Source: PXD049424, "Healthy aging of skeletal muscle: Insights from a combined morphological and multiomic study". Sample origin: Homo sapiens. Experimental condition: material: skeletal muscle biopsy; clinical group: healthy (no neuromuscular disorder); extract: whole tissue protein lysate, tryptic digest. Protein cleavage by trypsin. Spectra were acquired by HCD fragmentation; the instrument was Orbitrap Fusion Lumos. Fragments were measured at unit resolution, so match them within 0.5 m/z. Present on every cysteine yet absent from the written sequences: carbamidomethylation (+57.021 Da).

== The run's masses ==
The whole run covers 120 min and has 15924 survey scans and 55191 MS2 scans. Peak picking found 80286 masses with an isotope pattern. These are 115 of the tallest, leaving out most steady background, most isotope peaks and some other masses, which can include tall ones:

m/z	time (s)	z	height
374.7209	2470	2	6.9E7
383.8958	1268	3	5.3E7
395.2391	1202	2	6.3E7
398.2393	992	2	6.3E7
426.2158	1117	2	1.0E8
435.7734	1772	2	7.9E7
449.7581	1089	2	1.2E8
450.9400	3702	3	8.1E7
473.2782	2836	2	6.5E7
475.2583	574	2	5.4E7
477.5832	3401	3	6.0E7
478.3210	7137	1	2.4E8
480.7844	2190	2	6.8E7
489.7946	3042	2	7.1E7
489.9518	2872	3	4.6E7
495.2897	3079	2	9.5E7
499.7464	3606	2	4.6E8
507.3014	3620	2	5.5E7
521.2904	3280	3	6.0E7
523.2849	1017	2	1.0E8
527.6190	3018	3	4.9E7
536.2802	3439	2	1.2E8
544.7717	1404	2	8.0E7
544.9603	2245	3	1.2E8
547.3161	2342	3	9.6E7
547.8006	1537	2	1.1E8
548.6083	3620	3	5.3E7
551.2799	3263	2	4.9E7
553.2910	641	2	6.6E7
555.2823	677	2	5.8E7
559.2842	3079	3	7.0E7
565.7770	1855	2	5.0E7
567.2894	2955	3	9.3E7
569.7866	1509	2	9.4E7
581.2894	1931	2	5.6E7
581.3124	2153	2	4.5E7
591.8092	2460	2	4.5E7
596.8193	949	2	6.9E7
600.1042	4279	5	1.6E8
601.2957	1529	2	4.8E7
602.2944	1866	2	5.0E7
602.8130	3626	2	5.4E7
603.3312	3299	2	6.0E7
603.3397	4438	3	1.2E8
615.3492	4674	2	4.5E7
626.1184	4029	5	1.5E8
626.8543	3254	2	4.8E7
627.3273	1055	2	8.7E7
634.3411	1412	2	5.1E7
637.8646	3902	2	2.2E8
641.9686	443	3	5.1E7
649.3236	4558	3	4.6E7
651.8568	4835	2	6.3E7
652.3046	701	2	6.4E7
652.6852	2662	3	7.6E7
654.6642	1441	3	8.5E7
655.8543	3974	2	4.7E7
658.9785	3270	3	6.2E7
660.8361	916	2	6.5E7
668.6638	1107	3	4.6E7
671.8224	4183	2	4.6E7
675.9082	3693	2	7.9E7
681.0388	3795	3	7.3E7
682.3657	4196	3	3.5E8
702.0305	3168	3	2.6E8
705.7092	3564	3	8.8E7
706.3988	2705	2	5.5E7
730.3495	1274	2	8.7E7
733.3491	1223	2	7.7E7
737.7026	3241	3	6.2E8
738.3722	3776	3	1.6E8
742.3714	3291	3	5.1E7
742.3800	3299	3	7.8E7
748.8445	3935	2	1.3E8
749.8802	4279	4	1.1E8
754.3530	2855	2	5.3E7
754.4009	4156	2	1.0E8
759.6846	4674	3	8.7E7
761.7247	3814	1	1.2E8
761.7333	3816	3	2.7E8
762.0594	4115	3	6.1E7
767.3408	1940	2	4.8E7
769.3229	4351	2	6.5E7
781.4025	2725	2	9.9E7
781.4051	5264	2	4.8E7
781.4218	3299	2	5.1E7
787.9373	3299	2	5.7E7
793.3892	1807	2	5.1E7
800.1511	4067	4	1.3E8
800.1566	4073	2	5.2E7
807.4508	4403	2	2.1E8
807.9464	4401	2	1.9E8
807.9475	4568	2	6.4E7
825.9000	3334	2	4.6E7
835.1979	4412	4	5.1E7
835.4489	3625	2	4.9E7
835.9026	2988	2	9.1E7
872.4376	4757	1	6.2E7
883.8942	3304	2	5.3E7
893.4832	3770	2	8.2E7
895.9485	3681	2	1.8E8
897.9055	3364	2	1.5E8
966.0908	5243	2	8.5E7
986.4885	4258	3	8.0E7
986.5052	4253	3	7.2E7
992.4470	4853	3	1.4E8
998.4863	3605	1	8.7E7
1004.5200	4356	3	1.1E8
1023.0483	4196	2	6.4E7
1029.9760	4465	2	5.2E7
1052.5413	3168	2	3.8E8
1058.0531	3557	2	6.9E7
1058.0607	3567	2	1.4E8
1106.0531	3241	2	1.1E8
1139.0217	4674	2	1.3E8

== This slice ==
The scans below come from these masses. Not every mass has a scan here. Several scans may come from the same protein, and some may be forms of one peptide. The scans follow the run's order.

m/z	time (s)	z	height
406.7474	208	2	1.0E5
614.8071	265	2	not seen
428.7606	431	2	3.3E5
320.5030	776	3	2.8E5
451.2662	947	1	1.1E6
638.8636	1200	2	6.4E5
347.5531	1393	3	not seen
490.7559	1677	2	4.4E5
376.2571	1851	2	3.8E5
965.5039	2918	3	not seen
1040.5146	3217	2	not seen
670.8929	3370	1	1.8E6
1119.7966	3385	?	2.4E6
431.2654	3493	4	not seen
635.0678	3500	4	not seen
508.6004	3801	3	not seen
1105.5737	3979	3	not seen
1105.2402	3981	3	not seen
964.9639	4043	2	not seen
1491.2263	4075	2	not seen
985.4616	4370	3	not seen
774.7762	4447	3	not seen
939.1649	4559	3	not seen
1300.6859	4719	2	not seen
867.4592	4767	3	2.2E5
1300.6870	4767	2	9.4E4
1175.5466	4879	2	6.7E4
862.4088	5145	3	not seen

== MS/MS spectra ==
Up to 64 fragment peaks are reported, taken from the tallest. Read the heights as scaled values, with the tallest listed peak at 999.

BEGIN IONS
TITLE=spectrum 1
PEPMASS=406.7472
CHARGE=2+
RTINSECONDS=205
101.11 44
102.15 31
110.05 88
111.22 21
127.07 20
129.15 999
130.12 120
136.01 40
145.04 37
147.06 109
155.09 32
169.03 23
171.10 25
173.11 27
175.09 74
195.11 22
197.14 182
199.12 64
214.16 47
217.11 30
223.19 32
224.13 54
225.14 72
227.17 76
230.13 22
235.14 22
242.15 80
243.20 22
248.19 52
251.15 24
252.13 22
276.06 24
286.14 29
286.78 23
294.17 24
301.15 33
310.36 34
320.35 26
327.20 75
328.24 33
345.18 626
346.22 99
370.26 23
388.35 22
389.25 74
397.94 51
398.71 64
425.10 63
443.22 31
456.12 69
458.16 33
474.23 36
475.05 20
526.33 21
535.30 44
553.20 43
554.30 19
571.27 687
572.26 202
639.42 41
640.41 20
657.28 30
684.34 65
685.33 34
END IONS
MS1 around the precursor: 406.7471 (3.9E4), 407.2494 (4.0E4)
Hits:
#1 KIPEPTK 99%
From: Titin (TTN, Q8WZ42)
Peak assignments:
a1 101.11
y1-H2O 129.15
y1 147.06
a2 214.16
b2-H2O 224.13
b2-NH3 225.14
y2-H2O 230.13
b2 242.15
y2 248.19
y3-H2O 327.20
y3 345.18
y4 474.23
y5 571.27
y5 isotope 572.26
y6 684.34
y6 isotope 685.33

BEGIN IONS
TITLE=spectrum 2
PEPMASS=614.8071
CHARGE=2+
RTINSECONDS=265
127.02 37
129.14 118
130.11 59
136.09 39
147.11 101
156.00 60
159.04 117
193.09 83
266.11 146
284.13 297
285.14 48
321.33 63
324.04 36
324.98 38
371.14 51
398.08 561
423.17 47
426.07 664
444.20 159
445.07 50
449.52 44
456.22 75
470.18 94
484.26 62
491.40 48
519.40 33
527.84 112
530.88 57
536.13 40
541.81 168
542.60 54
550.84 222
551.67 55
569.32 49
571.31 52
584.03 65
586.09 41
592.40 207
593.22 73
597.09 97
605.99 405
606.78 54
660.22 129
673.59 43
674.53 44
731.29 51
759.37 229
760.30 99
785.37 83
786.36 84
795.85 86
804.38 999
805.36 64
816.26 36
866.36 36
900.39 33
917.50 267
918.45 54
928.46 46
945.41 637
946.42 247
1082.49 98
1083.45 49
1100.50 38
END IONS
Hits:
#1 RATDSEVWHK 99%
From: Titin (TTN, Q8WZ42)
Peak assignments:
a1 129.14
y1 147.11
imm. W 159.04
y2-H2O or b5++ 266.11
y2 284.13
b4-H2O 426.07
b4 444.20
b4 isotope 445.07
y3 470.18
y9-H2O++ 527.84
b9++ 541.81
y4 569.32
parent-H2O++ 605.99
b6 660.22
b7 759.37
b7 isotope 760.30
y6 785.37
y7 900.39
b8-NH3 928.46
b8 945.41
b8 isotope 946.42
b9 1082.49
b9 isotope 1083.45

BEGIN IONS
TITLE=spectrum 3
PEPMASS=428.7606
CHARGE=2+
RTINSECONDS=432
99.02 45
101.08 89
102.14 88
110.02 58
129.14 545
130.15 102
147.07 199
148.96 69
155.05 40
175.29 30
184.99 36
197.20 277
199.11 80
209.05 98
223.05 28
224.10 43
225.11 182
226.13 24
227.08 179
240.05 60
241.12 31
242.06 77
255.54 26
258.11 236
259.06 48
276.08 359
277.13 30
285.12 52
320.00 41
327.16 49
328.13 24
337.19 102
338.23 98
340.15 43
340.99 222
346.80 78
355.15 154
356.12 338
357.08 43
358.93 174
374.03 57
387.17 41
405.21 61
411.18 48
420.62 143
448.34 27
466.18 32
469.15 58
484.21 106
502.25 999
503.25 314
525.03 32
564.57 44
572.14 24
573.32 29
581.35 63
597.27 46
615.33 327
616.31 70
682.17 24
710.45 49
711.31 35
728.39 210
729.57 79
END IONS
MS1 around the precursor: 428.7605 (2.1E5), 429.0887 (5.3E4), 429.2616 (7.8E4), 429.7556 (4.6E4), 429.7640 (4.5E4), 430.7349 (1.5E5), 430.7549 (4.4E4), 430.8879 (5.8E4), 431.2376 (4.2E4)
Hits:
#1 KLIPEEK 98%
From: Titin (TTN, Q8WZ42) (or a close relative)
Peak assignments:
a1 101.08
y1-H2O 129.14
y1 147.07
b2-H2O 224.10
b2-NH3 225.11
b2 242.06
y2-H2O 258.11
y2 276.08
a3 327.16
b3-H2O 337.19
b3 355.15
y3-H2O 387.17
y3 405.21
y4-H2O 484.21
y4 502.25
y4 isotope 503.25
b5 581.35
y5-H2O 597.27
y5 615.33
y5 isotope 616.31
y6 728.39
y6 isotope 729.57

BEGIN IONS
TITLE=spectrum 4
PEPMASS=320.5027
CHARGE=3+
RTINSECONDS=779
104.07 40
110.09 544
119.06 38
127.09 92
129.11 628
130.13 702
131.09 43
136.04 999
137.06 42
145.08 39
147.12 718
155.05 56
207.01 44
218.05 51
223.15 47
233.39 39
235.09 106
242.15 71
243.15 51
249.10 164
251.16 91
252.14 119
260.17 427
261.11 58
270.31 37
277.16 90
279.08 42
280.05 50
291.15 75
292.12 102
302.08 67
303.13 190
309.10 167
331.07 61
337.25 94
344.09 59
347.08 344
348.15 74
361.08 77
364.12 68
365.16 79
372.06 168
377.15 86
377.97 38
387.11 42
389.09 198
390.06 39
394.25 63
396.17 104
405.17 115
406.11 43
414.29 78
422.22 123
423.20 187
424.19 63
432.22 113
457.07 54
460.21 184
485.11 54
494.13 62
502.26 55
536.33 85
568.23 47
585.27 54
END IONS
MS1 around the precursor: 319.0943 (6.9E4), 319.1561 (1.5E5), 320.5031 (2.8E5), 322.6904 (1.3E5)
Hits:
#1 DGNHLYLK 99%
From: Titin (TTN, Q8WZ42)
Peak assignments:
imm. H 110.09
y1-H2O 129.11
imm. Y 136.04
a2 145.08
y1 147.12
y2 260.17
y5++ 337.25
y3-H2O 405.17
y3-H2O isotope 406.11
y3 423.20
y4 536.33

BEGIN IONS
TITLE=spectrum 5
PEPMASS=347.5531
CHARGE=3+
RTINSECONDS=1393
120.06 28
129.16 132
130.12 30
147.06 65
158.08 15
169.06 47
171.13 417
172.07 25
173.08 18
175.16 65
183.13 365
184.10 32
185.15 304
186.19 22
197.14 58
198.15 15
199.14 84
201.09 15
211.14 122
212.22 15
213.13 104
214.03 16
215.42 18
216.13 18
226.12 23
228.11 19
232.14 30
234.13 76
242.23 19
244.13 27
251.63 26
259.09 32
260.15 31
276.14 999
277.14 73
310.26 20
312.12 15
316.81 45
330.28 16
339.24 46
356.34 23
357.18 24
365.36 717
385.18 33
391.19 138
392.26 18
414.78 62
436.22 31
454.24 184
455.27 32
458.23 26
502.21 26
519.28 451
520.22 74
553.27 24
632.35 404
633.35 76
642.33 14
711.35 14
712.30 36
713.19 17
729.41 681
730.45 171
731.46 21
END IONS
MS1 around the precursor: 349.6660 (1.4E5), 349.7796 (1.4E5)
Hits:
#1 IVVPLKDTR 99%
From: Titin (TTN, Q8WZ42)
Peak assignments:
y1 175.16
a2 185.15
b2 213.13
y2-NH3 259.09
y2 276.14
y6++ 365.36
y3 391.19
y3 isotope 392.26
y7++ 414.78
y4 519.28
y4 isotope 520.22
y5 632.35
y5 isotope 633.35
y6 729.41
y6 isotope 730.45

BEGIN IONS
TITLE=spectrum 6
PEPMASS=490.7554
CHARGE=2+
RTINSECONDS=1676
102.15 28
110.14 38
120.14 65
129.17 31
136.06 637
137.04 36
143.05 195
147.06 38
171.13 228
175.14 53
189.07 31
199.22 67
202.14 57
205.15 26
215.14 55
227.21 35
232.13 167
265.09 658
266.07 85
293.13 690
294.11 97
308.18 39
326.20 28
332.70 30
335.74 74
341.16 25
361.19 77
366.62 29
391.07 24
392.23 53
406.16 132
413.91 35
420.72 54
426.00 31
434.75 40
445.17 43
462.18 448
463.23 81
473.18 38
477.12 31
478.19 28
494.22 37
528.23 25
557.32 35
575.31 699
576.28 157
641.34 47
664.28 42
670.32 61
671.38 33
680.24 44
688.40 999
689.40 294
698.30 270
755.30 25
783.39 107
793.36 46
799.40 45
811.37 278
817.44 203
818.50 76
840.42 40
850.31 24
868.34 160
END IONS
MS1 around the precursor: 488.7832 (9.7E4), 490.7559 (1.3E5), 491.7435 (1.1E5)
Hits:
#1 YEILTEGR 99%
From: Titin (TTN, Q8WZ42)
Peak assignments:
y1 175.14
y2-NH3 215.14
y2 232.13
a2 265.09
b2 293.13
y3 361.19
b3 406.16
y4-NH3 445.17
y4 462.18
y4 isotope 463.23
y5-H2O 557.32
y5 575.31
y5 isotope 576.28
y6-H2O 670.32
y6 688.40
y6 isotope 689.40
y7-H2O 799.40
y7 817.44
y7 isotope 818.50

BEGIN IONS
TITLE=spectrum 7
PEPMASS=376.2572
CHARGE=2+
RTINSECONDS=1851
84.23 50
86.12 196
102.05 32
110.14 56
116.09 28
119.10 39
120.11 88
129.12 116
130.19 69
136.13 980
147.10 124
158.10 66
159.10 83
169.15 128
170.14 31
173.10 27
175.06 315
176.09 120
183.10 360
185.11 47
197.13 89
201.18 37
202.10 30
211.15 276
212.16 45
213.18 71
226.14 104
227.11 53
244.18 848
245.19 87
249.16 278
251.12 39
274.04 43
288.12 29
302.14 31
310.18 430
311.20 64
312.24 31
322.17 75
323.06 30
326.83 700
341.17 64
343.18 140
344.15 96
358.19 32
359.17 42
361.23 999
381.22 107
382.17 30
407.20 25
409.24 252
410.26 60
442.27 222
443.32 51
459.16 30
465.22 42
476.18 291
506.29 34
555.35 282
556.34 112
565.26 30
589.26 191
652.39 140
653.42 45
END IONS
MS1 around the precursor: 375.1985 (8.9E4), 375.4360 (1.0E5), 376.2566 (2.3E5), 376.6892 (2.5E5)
Hits:
#1 VPLVVPK 99%
From: Titin (TTN, Q8WZ42)
Peak assignments:
imm. L/I 86.12
y1-H2O 129.12
y1 147.10
a2 169.15
b2 197.13
y2-H2O 226.14
y2 244.18
b3 310.18
y6++ 326.83
y3 343.18
a4 381.22
b4 409.24
b4 isotope 410.26
y4 442.27
y4 isotope 443.32
y5 555.35
y5 isotope 556.34
y6 652.39
y6 isotope 653.42

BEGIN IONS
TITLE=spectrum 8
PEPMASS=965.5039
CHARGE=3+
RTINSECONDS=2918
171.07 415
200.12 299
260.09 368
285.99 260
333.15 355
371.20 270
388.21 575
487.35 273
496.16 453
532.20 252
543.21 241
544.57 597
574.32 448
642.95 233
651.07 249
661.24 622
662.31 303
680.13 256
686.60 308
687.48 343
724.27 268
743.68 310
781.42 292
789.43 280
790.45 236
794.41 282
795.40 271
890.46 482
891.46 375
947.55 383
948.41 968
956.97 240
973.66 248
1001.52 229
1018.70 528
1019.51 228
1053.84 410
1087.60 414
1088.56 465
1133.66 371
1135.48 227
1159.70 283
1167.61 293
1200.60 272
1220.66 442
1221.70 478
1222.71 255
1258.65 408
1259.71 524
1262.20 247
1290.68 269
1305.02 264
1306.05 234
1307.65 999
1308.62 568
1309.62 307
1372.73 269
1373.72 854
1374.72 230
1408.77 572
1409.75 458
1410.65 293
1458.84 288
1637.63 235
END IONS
Hits:
#1 VADPIERPSPPVNLTSSDQTQSSVQLK selected as M+1 80%
#2 VADPIERPSPPVN[Deamidated]LTSSDQTQSSVQLK 5%
From: Titin (TTN, Q8WZ42)
Peak assignments under the best match:
b2 171.07
y2 260.09
b3 285.99
y3-NH3 371.20
y3 388.21
y4 487.35
b5 496.16
b10++ 532.20
y5 574.32
y6 661.24
y6 isotope 662.31
b13++ 686.60
b14++ 743.68
b7 781.42
y7 789.43
b15++ or y22-H2O+++ 794.41
y8 890.46
b9-H2O 947.55
y9-NH3 1001.52
y9 1018.70
y9 isotope 1019.51
y10 1133.66
y21++ 1135.48
b11 1159.70
y11 1220.66
b12 1258.65
y12-NH3 1290.68
y24++ 1305.02
y12 1307.65
y12 isotope 1308.62
b13 1372.73
y13 1408.77
y13 isotope 1409.75

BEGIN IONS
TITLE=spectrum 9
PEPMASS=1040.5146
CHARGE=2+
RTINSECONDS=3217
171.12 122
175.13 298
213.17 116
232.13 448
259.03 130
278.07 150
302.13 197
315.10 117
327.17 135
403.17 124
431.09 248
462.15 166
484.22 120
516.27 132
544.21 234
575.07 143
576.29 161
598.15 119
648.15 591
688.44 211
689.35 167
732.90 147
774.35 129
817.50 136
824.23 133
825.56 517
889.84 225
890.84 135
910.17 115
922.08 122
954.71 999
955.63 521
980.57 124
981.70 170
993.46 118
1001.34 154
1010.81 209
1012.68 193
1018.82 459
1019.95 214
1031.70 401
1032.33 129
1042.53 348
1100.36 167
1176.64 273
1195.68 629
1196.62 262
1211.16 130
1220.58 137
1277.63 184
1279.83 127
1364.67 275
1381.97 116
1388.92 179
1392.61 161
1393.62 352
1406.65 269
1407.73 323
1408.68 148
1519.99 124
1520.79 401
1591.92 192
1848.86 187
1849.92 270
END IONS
Compared with scan 6, the neutral mass is about 1099.52 Da heavier. Recurring here: scan 6's y1, y2, y4, y6 and y7. Moved by the same mass: scan 6's b2 to 1392.61 (b12 here).
Hits:
#1 GDEEIIETGRYEILTEGR 99%
From: Titin (TTN, Q8WZ42)
Peak assignments:
y1 175.13
y2 232.13
b3 302.13
a4 403.17
b4 431.09
y4 462.15
a5 516.27
b5 544.21
y11++ 648.15
y6 688.44
y7 817.50
y14++ 825.56
y16++ 954.71
y8 980.57
parent-H2O++ 1031.70
y10-NH3 1176.64
y11-NH3 1277.63
a12 1364.67
b12 1392.61
y12-NH3 1406.65
b16 1848.86

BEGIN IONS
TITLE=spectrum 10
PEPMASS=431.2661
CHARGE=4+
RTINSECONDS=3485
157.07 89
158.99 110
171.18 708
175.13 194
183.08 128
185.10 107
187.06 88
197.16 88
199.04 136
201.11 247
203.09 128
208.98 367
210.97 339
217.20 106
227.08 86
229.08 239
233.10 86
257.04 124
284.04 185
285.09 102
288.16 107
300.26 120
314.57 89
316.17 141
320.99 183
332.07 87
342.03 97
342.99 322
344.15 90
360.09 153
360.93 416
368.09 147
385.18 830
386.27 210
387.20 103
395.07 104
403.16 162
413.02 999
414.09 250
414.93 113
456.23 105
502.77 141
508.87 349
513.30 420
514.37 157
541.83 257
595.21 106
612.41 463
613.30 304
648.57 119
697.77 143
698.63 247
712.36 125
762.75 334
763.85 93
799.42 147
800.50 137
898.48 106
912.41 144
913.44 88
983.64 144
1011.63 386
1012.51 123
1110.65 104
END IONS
Hits:
#1 VVEVIRDWLVKPIR 99%
From: Titin (TTN, Q8WZ42)
Peak assignments:
y1-H2O 157.07
imm. W 158.99
a2 171.18
y1 175.13
b2 199.04
y2 288.16
a3 300.26
y8+++ 342.99
y3 385.18
y3 isotope 386.27
y9+++ 395.07
y7++ 456.23
y12+++ 508.87
y4 513.30
y4 isotope 514.37
y13+++ 541.83
y5 612.41
y10++ 648.57
y11++ 697.77
y12++ 762.75
b9 1110.65

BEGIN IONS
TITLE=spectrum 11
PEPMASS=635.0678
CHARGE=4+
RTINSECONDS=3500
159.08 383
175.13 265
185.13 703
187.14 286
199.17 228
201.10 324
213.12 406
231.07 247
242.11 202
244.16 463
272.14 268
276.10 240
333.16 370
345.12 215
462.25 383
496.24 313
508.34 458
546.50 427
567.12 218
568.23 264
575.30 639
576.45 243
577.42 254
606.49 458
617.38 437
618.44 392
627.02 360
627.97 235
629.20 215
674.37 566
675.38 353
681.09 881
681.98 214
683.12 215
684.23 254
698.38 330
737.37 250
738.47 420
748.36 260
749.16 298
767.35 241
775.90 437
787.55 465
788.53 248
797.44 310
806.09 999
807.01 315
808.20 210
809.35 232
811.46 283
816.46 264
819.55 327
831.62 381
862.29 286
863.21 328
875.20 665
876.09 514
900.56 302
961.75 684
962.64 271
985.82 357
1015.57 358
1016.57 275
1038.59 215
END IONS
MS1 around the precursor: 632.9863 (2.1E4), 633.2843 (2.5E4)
Hits:
#1 DPDCKPTIDLETHDIIVIEGEK 99%
From: Titin (TTN, Q8WZ42)
Peak assignments:
a2 185.13
b2 213.12
y2 276.10
y3 333.16
y4 462.25
y9++ or b13+++ 508.34
y5 575.30
y5 isotope 576.45
y6 674.37
y18+++ or b12-H2O++ 684.23
y13++ 748.36
y20+++ 775.90
y7 787.55
y7 isotope 788.53
y14++ 806.09
b14++ 819.55
y15++ 862.29
y8 900.56
y17++ 961.75
y9 1015.57
y9 isotope 1016.57
b18++ 1038.59

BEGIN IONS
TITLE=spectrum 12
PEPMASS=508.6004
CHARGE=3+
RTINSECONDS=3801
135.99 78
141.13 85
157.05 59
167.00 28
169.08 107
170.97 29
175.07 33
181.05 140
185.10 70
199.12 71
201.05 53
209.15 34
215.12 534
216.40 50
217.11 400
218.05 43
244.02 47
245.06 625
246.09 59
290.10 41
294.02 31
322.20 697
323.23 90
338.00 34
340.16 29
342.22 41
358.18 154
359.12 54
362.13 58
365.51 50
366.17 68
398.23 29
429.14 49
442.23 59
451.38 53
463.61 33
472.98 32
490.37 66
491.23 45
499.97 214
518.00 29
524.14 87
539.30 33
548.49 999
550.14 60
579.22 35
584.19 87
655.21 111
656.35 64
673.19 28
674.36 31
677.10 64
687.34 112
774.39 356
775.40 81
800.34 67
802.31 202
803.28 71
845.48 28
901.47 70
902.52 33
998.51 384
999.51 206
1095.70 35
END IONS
Hits:
#1 DELAPPTLHLDFR 99%
From: Titin (TTN, Q8WZ42)
Peak assignments:
y1-H2O 157.05
y1 175.07
b4++ 215.12
a2 217.11
b2 245.06
y2 322.20
b3-H2O 340.16
b3 358.18
b3 isotope 359.12
b4 429.14
y7++ 451.38
y8++ 499.97
y9++ 548.49
y10++ 584.19
y5 687.34
y6 800.34
y7 901.47
y7 isotope 902.52
y8 998.51
y8 isotope 999.51
y9 1095.70

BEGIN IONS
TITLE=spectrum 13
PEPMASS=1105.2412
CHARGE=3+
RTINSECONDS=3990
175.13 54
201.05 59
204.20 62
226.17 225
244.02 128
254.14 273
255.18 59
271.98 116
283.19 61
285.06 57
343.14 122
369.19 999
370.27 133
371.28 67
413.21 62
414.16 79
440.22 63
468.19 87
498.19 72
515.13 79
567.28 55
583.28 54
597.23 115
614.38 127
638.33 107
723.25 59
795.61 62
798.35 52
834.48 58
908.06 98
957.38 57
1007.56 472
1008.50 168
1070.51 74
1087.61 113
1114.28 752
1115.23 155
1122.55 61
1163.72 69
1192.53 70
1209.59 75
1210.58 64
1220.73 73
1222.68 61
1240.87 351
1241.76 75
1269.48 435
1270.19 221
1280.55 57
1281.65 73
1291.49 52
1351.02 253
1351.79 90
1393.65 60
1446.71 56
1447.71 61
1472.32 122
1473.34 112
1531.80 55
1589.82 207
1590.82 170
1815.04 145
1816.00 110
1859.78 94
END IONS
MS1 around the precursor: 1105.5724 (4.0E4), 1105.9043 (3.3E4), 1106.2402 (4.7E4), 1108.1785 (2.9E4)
Hits:
#1 VTAVNEYGPGVPTDVPKPVLASDPLSEPDPPR 99%
From: Titin (TTN, Q8WZ42)
Peak assignments:
y1 175.13
b2 201.05
a3 244.02
b3-H2O or y2-H2O 254.14
y2 or b3 271.98
a4 343.14
y3 369.19
y3 isotope 370.27
b5-NH3 468.19
b6-NH3 597.23
b6 614.38
b8 834.48
y17++ 908.06
y9 1007.56
y9 isotope 1008.50
b11-NH3 1070.51
b11 1087.61
y21++ 1114.28
y10 1122.55
y22++ 1163.72
y11 1209.59
y11 isotope 1210.58
y24++ 1240.87
y25++ 1269.48
y12 1280.55
y26++ 1351.02
y13 1393.65
y28++ 1472.32
y15 1589.82
y15 isotope 1590.82
y17 1815.04
y17 isotope 1816.00

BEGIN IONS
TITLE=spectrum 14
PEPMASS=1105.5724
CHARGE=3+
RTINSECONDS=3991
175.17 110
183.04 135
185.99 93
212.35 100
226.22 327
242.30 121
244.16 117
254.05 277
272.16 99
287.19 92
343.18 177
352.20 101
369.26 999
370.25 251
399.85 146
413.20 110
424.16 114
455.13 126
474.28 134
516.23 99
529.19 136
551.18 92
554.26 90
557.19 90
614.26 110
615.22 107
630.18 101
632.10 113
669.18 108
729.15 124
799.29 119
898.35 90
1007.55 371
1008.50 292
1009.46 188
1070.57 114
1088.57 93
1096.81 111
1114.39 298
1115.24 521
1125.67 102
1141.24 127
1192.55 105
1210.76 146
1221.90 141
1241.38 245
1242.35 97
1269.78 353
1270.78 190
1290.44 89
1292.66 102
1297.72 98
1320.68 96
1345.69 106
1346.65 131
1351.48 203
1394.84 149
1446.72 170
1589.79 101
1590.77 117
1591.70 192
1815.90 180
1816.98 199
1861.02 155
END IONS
Hits: no confident match

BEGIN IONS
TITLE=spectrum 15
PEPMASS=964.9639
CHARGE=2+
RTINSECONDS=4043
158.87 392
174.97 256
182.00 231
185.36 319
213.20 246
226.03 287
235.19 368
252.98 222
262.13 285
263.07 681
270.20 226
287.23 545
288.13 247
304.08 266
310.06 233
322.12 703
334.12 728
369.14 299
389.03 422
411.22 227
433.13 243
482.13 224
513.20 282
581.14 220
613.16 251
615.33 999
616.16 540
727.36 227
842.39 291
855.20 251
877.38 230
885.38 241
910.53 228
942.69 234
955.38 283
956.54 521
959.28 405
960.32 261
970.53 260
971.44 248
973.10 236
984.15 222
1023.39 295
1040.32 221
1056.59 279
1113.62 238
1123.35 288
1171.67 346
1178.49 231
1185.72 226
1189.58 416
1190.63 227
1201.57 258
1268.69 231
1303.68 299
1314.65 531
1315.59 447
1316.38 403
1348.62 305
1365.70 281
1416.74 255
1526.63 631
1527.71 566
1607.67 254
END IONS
Hits:
#1 FRVPDLLEGCQYEFR 90%
From: Titin (TTN, Q8WZ42)
Peak assignments:
y1 174.97
b2 304.08
y2 322.12
y3-H2O 433.13
b4-H2O 482.13
b5 615.33
y6-NH3 885.38
y7 959.28
y7 isotope 960.32
b8 970.53
y9 1201.57
y10 1314.65
y12 1526.63
y12 isotope 1527.71
b13 1607.67

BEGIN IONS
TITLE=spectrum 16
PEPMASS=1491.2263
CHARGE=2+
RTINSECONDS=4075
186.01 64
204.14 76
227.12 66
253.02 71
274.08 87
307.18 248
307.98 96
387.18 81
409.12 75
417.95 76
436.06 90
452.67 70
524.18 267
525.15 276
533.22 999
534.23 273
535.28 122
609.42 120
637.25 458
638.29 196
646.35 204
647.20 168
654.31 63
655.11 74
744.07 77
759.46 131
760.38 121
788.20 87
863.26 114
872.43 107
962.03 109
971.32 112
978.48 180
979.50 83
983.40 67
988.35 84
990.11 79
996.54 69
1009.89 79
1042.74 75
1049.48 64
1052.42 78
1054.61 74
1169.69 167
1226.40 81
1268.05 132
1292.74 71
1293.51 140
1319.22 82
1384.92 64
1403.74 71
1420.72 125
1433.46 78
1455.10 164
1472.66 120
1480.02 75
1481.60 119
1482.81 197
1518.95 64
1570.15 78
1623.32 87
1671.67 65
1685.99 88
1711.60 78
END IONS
Hits:
#1 DGVHDIPEDAQLETAENSSVIIIPECK selected as M+2 90%
#2 DGVHDIPEDAQ[Deamidated]LETAENSSVIIIPECK selected as M+1 10%
The extra dalton could be deamidation or an isotope peak.
From: Titin (TTN, Q8WZ42)
Peak assignments under the best match:
y2 307.18
b4 409.12
y3 436.06
b5 524.18
y4 533.22
y4 isotope 534.23
a6 609.42
b6 637.25
b6 isotope 638.29
y5 646.35
y6 759.46
b8 863.26
y7 872.43
y8 971.32
b9 978.48
b9 isotope 979.50
b10 1049.48
b20++ 1054.61
y15-H2O 1671.67

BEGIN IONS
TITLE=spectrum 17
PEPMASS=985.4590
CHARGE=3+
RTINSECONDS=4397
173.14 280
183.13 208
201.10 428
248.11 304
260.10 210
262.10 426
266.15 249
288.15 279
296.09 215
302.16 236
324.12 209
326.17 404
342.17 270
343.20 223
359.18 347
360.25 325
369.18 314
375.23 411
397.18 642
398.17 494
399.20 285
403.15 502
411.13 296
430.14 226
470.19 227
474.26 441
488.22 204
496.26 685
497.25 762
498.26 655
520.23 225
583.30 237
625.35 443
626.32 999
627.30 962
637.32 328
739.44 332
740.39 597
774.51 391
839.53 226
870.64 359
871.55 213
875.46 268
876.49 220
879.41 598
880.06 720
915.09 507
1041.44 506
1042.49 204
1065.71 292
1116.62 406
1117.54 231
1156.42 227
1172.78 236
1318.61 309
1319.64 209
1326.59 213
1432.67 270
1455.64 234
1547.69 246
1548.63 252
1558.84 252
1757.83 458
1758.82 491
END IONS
Hits:
#1 AESCYLTWDAPLDNGGSEITHYVIDK 99%
From: Titin (TTN, Q8WZ42)
Peak assignments:
a2 173.14
b2-H2O 183.13
b2 201.10
a3 260.10
y2 262.10
b3 288.15
y3 375.23
b4-H2O 430.14
y4 474.26
a5 583.30
y5 637.32
y14++ or y6 774.51
y7 875.46
y16++ 879.41
y17++ 915.09
y19++ 1065.71
y9 1117.54
y21++ 1172.78
y12 1318.61
y12 isotope 1319.64
y13 1432.67
y14 1547.69
y14 isotope 1548.63
y16 1757.83
y16 isotope 1758.82

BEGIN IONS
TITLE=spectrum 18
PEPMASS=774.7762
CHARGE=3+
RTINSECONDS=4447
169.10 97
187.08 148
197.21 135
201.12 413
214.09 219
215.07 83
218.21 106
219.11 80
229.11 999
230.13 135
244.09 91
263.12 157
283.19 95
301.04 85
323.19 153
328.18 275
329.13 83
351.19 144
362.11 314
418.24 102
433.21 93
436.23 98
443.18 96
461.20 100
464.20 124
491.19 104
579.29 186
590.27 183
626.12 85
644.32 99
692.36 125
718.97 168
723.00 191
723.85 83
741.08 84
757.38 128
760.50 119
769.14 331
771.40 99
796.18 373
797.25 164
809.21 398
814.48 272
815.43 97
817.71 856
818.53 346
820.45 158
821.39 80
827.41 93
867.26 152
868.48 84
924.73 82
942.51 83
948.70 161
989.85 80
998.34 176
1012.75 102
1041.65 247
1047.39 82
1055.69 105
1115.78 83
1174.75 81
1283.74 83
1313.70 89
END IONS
Hits:
#1 VEVFDVPGPVLDLKPVVTN[Deamidated]RK 75%
#2 VEVFDVPGPVLDLKPVVTNR[Deamidated]K 15%
The fragments leave the site open.
From: Titin (TTN, Q8WZ42)
Peak assignments under the best match:
a2 201.12
b2 229.11
b3 328.18
y3 418.24
b5 590.27
y12++ 692.36
y7 814.48
y7 isotope 815.43
y15++ 817.71
y16++ 867.26
y17++ 924.73
y8 942.51
y18++ 998.34
y9 1055.69
y11 1283.74

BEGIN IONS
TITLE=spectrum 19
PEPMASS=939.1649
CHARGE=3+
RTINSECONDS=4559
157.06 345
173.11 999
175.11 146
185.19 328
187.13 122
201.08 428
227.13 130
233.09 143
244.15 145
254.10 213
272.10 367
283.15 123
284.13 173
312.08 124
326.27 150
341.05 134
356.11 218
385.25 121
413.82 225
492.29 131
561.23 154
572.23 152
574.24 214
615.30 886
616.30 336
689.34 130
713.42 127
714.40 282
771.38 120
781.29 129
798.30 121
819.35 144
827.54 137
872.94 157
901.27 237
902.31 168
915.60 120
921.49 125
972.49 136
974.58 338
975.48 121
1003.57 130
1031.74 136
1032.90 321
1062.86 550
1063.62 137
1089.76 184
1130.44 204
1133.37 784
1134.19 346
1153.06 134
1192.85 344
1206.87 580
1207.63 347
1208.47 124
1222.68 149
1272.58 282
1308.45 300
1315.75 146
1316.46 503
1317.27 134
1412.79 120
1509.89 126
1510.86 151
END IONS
Hits:
#1 SISGSPYPTITWIKDENVIVPEEIK 90%
From: Titin (TTN, Q8WZ42)
Peak assignments:
a2 173.11
b2 201.08
y5 615.30
y5 isotope 616.30
y6 714.40
b8-H2O 771.38
y7 827.54
b10 1003.57
y18++ 1062.86
y20++ 1192.85
b12-H2O 1272.58
y23++ 1308.45
y12 1412.79

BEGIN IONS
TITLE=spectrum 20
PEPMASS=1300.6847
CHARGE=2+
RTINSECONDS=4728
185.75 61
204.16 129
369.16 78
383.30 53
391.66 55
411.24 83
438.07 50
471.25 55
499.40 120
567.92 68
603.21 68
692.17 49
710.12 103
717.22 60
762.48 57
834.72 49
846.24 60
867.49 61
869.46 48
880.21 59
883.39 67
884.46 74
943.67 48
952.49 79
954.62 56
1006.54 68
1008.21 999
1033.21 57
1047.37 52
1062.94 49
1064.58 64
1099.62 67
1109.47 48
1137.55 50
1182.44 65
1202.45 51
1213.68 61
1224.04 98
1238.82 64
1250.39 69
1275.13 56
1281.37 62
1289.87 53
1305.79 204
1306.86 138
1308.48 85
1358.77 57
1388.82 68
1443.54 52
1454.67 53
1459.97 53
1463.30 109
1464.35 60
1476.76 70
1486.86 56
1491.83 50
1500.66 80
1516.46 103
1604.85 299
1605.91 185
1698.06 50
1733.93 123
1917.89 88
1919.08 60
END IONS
Hits:
#1 TAVNISPPSEPSDPVTILAENVPPR 90%
From: Titin (TTN, Q8WZ42)
Peak assignments:
a5 471.25
b5 499.40
b8-H2O 762.48
b9 867.49
y19++ 1008.21
y10 1109.47
y24++ 1250.39
y12 1305.79
y12 isotope 1306.86
b15 1491.83
y15 1604.85
y15 isotope 1605.91
y16 1733.93
y18 1917.89
y18 isotope 1919.08

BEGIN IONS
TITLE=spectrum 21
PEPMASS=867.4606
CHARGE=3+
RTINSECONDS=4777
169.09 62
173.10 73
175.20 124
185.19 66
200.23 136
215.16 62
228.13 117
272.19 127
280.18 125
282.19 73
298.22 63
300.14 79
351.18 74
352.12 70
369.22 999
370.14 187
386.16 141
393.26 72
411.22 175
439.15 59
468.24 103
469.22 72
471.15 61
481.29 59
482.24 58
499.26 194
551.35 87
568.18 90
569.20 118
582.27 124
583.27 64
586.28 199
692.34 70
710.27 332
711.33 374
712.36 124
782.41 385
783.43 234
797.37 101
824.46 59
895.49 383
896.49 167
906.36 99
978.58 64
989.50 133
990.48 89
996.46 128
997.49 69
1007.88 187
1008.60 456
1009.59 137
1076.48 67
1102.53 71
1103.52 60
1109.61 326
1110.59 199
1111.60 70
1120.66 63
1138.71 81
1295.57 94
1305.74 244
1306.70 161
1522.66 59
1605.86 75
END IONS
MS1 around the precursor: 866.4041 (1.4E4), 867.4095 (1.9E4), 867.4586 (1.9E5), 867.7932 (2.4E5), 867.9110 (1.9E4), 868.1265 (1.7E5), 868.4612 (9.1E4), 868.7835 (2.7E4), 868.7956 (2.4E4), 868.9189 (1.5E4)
Same neutral mass as scan 20, at another charge. Shared peaks include that scan's b5, y10, y12 and y19++.
Hits:
#1 TAVNISPPSEPSDPVTILAENVPPR 99%
From: Titin (TTN, Q8WZ42)
Peak assignments:
b2 173.10
y1 175.20
y3++ 185.19
y2 or b3 272.19
y3-H2O 351.18
y3 369.22
y3 isotope 370.14
b4 386.16
y4 468.24
b5-H2O 481.29
b5 499.26
b6-NH3 569.20
y5 582.27
b6 586.28
y6 711.33
y6 isotope 712.36
y7 782.41
y7 isotope 783.43
b16++ 797.37
y8 895.49
y8 isotope 896.49
b10-H2O 978.58
b10 996.46
b10 isotope 997.49
y19++ 1007.88
y9 1008.60
y9 isotope 1009.59
b11-NH3 1076.48
y10 1109.61
y10 isotope 1110.59
b13 1295.57
y12 1305.74
y12 isotope 1306.70

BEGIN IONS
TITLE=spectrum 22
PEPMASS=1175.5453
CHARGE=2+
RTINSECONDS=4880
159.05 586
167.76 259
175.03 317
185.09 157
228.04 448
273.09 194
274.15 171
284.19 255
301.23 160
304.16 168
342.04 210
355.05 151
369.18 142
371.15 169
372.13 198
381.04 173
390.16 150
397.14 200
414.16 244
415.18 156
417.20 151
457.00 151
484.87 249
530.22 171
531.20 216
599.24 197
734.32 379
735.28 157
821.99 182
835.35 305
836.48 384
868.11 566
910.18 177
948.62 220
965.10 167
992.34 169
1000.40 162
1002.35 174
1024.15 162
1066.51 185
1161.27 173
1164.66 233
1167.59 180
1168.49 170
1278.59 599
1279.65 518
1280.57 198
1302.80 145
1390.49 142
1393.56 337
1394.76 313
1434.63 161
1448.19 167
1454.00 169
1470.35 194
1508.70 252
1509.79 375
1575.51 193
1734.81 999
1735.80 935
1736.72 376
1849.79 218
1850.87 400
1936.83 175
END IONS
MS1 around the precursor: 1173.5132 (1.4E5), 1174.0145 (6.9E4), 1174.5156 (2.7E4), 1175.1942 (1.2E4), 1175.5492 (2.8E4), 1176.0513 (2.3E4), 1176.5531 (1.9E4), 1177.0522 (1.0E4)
Hits:
#1 LNWSDPEDDGGSEITGFIIER 99%
From: Titin (TTN, Q8WZ42)
Peak assignments:
imm. W 159.05
y1 175.03
b2 228.04
y2 304.16
b3-NH3 397.14
b3 414.16
y3 417.20
y4 530.22
b5-NH3 599.24
y6 734.32
y6 isotope 735.28
y7 835.35
y16++ 868.11
y8 948.62
y10 1164.66
y12 1278.59
y12 isotope 1279.65
y13 1393.56
y13 isotope 1394.76
y14 1508.70
y16 1734.81
y16 isotope 1735.80
y17 1849.79
y18 1936.83

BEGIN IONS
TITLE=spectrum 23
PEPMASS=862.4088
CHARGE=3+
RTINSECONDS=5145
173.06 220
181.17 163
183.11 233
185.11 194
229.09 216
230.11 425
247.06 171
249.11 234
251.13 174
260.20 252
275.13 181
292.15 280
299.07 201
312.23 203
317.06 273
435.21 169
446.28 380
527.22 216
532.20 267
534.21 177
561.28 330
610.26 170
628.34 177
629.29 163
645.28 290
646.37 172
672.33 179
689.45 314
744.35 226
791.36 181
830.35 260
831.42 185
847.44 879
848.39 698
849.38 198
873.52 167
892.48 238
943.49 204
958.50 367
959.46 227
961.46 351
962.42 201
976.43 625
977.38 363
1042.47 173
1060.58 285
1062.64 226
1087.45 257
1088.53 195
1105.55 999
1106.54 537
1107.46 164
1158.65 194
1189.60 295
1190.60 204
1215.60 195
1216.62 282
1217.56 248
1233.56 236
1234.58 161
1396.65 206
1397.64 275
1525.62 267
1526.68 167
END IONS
Hits:
#1 DGGSPITGYLVEYQEEGTQDWIK 99%
From: Titin (TTN, Q8WZ42)
Peak assignments:
b2 173.06
b3 230.11
y2 260.20
b4-H2O 299.07
b4 317.06
y3 446.28
b6 527.22
y4 561.28
b7-H2O 610.26
b7 628.34
y5-NH3 672.33
y5 689.45
b9-H2O or y7-NH3 830.35
y7 847.44
b10-H2O 943.49
y8-H2O 958.50
b10 961.46
b10 isotope 962.42
y8 976.43
y8 isotope 977.38
b11 1060.58
y9-H2O 1087.45
y9 1105.55
y9 isotope 1106.54
b12 1189.60
b12 isotope 1190.60
y10-H2O 1215.60
y10-NH3 1216.62
y10-NH3 isotope 1217.56
y10 1233.56
y10 isotope 1234.58
y11 1396.65
y12 1525.62
y12 isotope 1526.68

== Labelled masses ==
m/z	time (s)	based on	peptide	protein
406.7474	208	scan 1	KIPEPTK	TTN
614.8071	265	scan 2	RATDSEVWHK	TTN
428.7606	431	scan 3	KLIPEEK	TTN (or a close relative)
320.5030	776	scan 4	DGNHLYLK	TTN
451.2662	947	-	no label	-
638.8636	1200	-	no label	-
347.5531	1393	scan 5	IVVPLKDTR	TTN
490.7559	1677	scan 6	YEILTEGR	TTN
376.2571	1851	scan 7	VPLVVPK	TTN
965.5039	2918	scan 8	VADPIERPSPPVNLTSSDQTQSSVQLK selected as M+1 (modification uncertain)	TTN
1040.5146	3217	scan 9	GDEEIIETGRYEILTEGR	TTN
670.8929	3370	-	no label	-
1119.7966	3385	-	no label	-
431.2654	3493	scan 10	VVEVIRDWLVKPIR	TTN
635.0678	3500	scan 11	DPDCKPTIDLETHDIIVIEGEK	TTN
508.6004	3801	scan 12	DELAPPTLHLDFR	TTN
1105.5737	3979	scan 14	no label	-
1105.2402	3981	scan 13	VTAVNEYGPGVPTDVPKPVLASDPLSEPDPPR	TTN
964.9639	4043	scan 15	FRVPDLLEGCQYEFR	TTN
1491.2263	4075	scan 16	DGVHDIPEDAQLETAENSSVIIIPECK selected as M+2	TTN
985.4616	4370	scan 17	AESCYLTWDAPLDNGGSEITHYVIDK	TTN
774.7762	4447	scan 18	VEVFDVPGPVLDLKPVVTN[Deamidated]RK (site uncertain)	TTN
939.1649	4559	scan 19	SISGSPYPTITWIKDENVIVPEEIK	TTN
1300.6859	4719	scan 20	TAVNISPPSEPSDPVTILAENVPPR	TTN
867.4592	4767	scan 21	TAVNISPPSEPSDPVTILAENVPPR	TTN
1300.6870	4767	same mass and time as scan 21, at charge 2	TAVNISPPSEPSDPVTILAENVPPR	TTN
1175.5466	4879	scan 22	LNWSDPEDDGGSEITGFIIER	TTN
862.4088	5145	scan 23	DGGSPITGYLVEYQEEGTQDWIK	TTN

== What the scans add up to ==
- Scans 1, 2, 3, 4, 5, 6, 7, 8, 9, 10, 11, 12, 13, 15, 16, 17, 18, 19, 20, 21, 22 and 23: 21 peptides of Titin (TTN, Q8WZ42). These scans cover residues 10993-10999, 11661-11667, 11927-11933, 12227-12240, 12285-12292, 13425-13442, 13569-13577, 14212-14238, 14750-14759, 15309-15330, 15629-15653, 16118-16138, 16142-16162, 16438-16463, 16783-16809, 17740-17752, 17998-18012, 18363-18385, 19699-19730 and 20197-20221 of its 34350 residues. 1 of the peptides could also come from a close relative.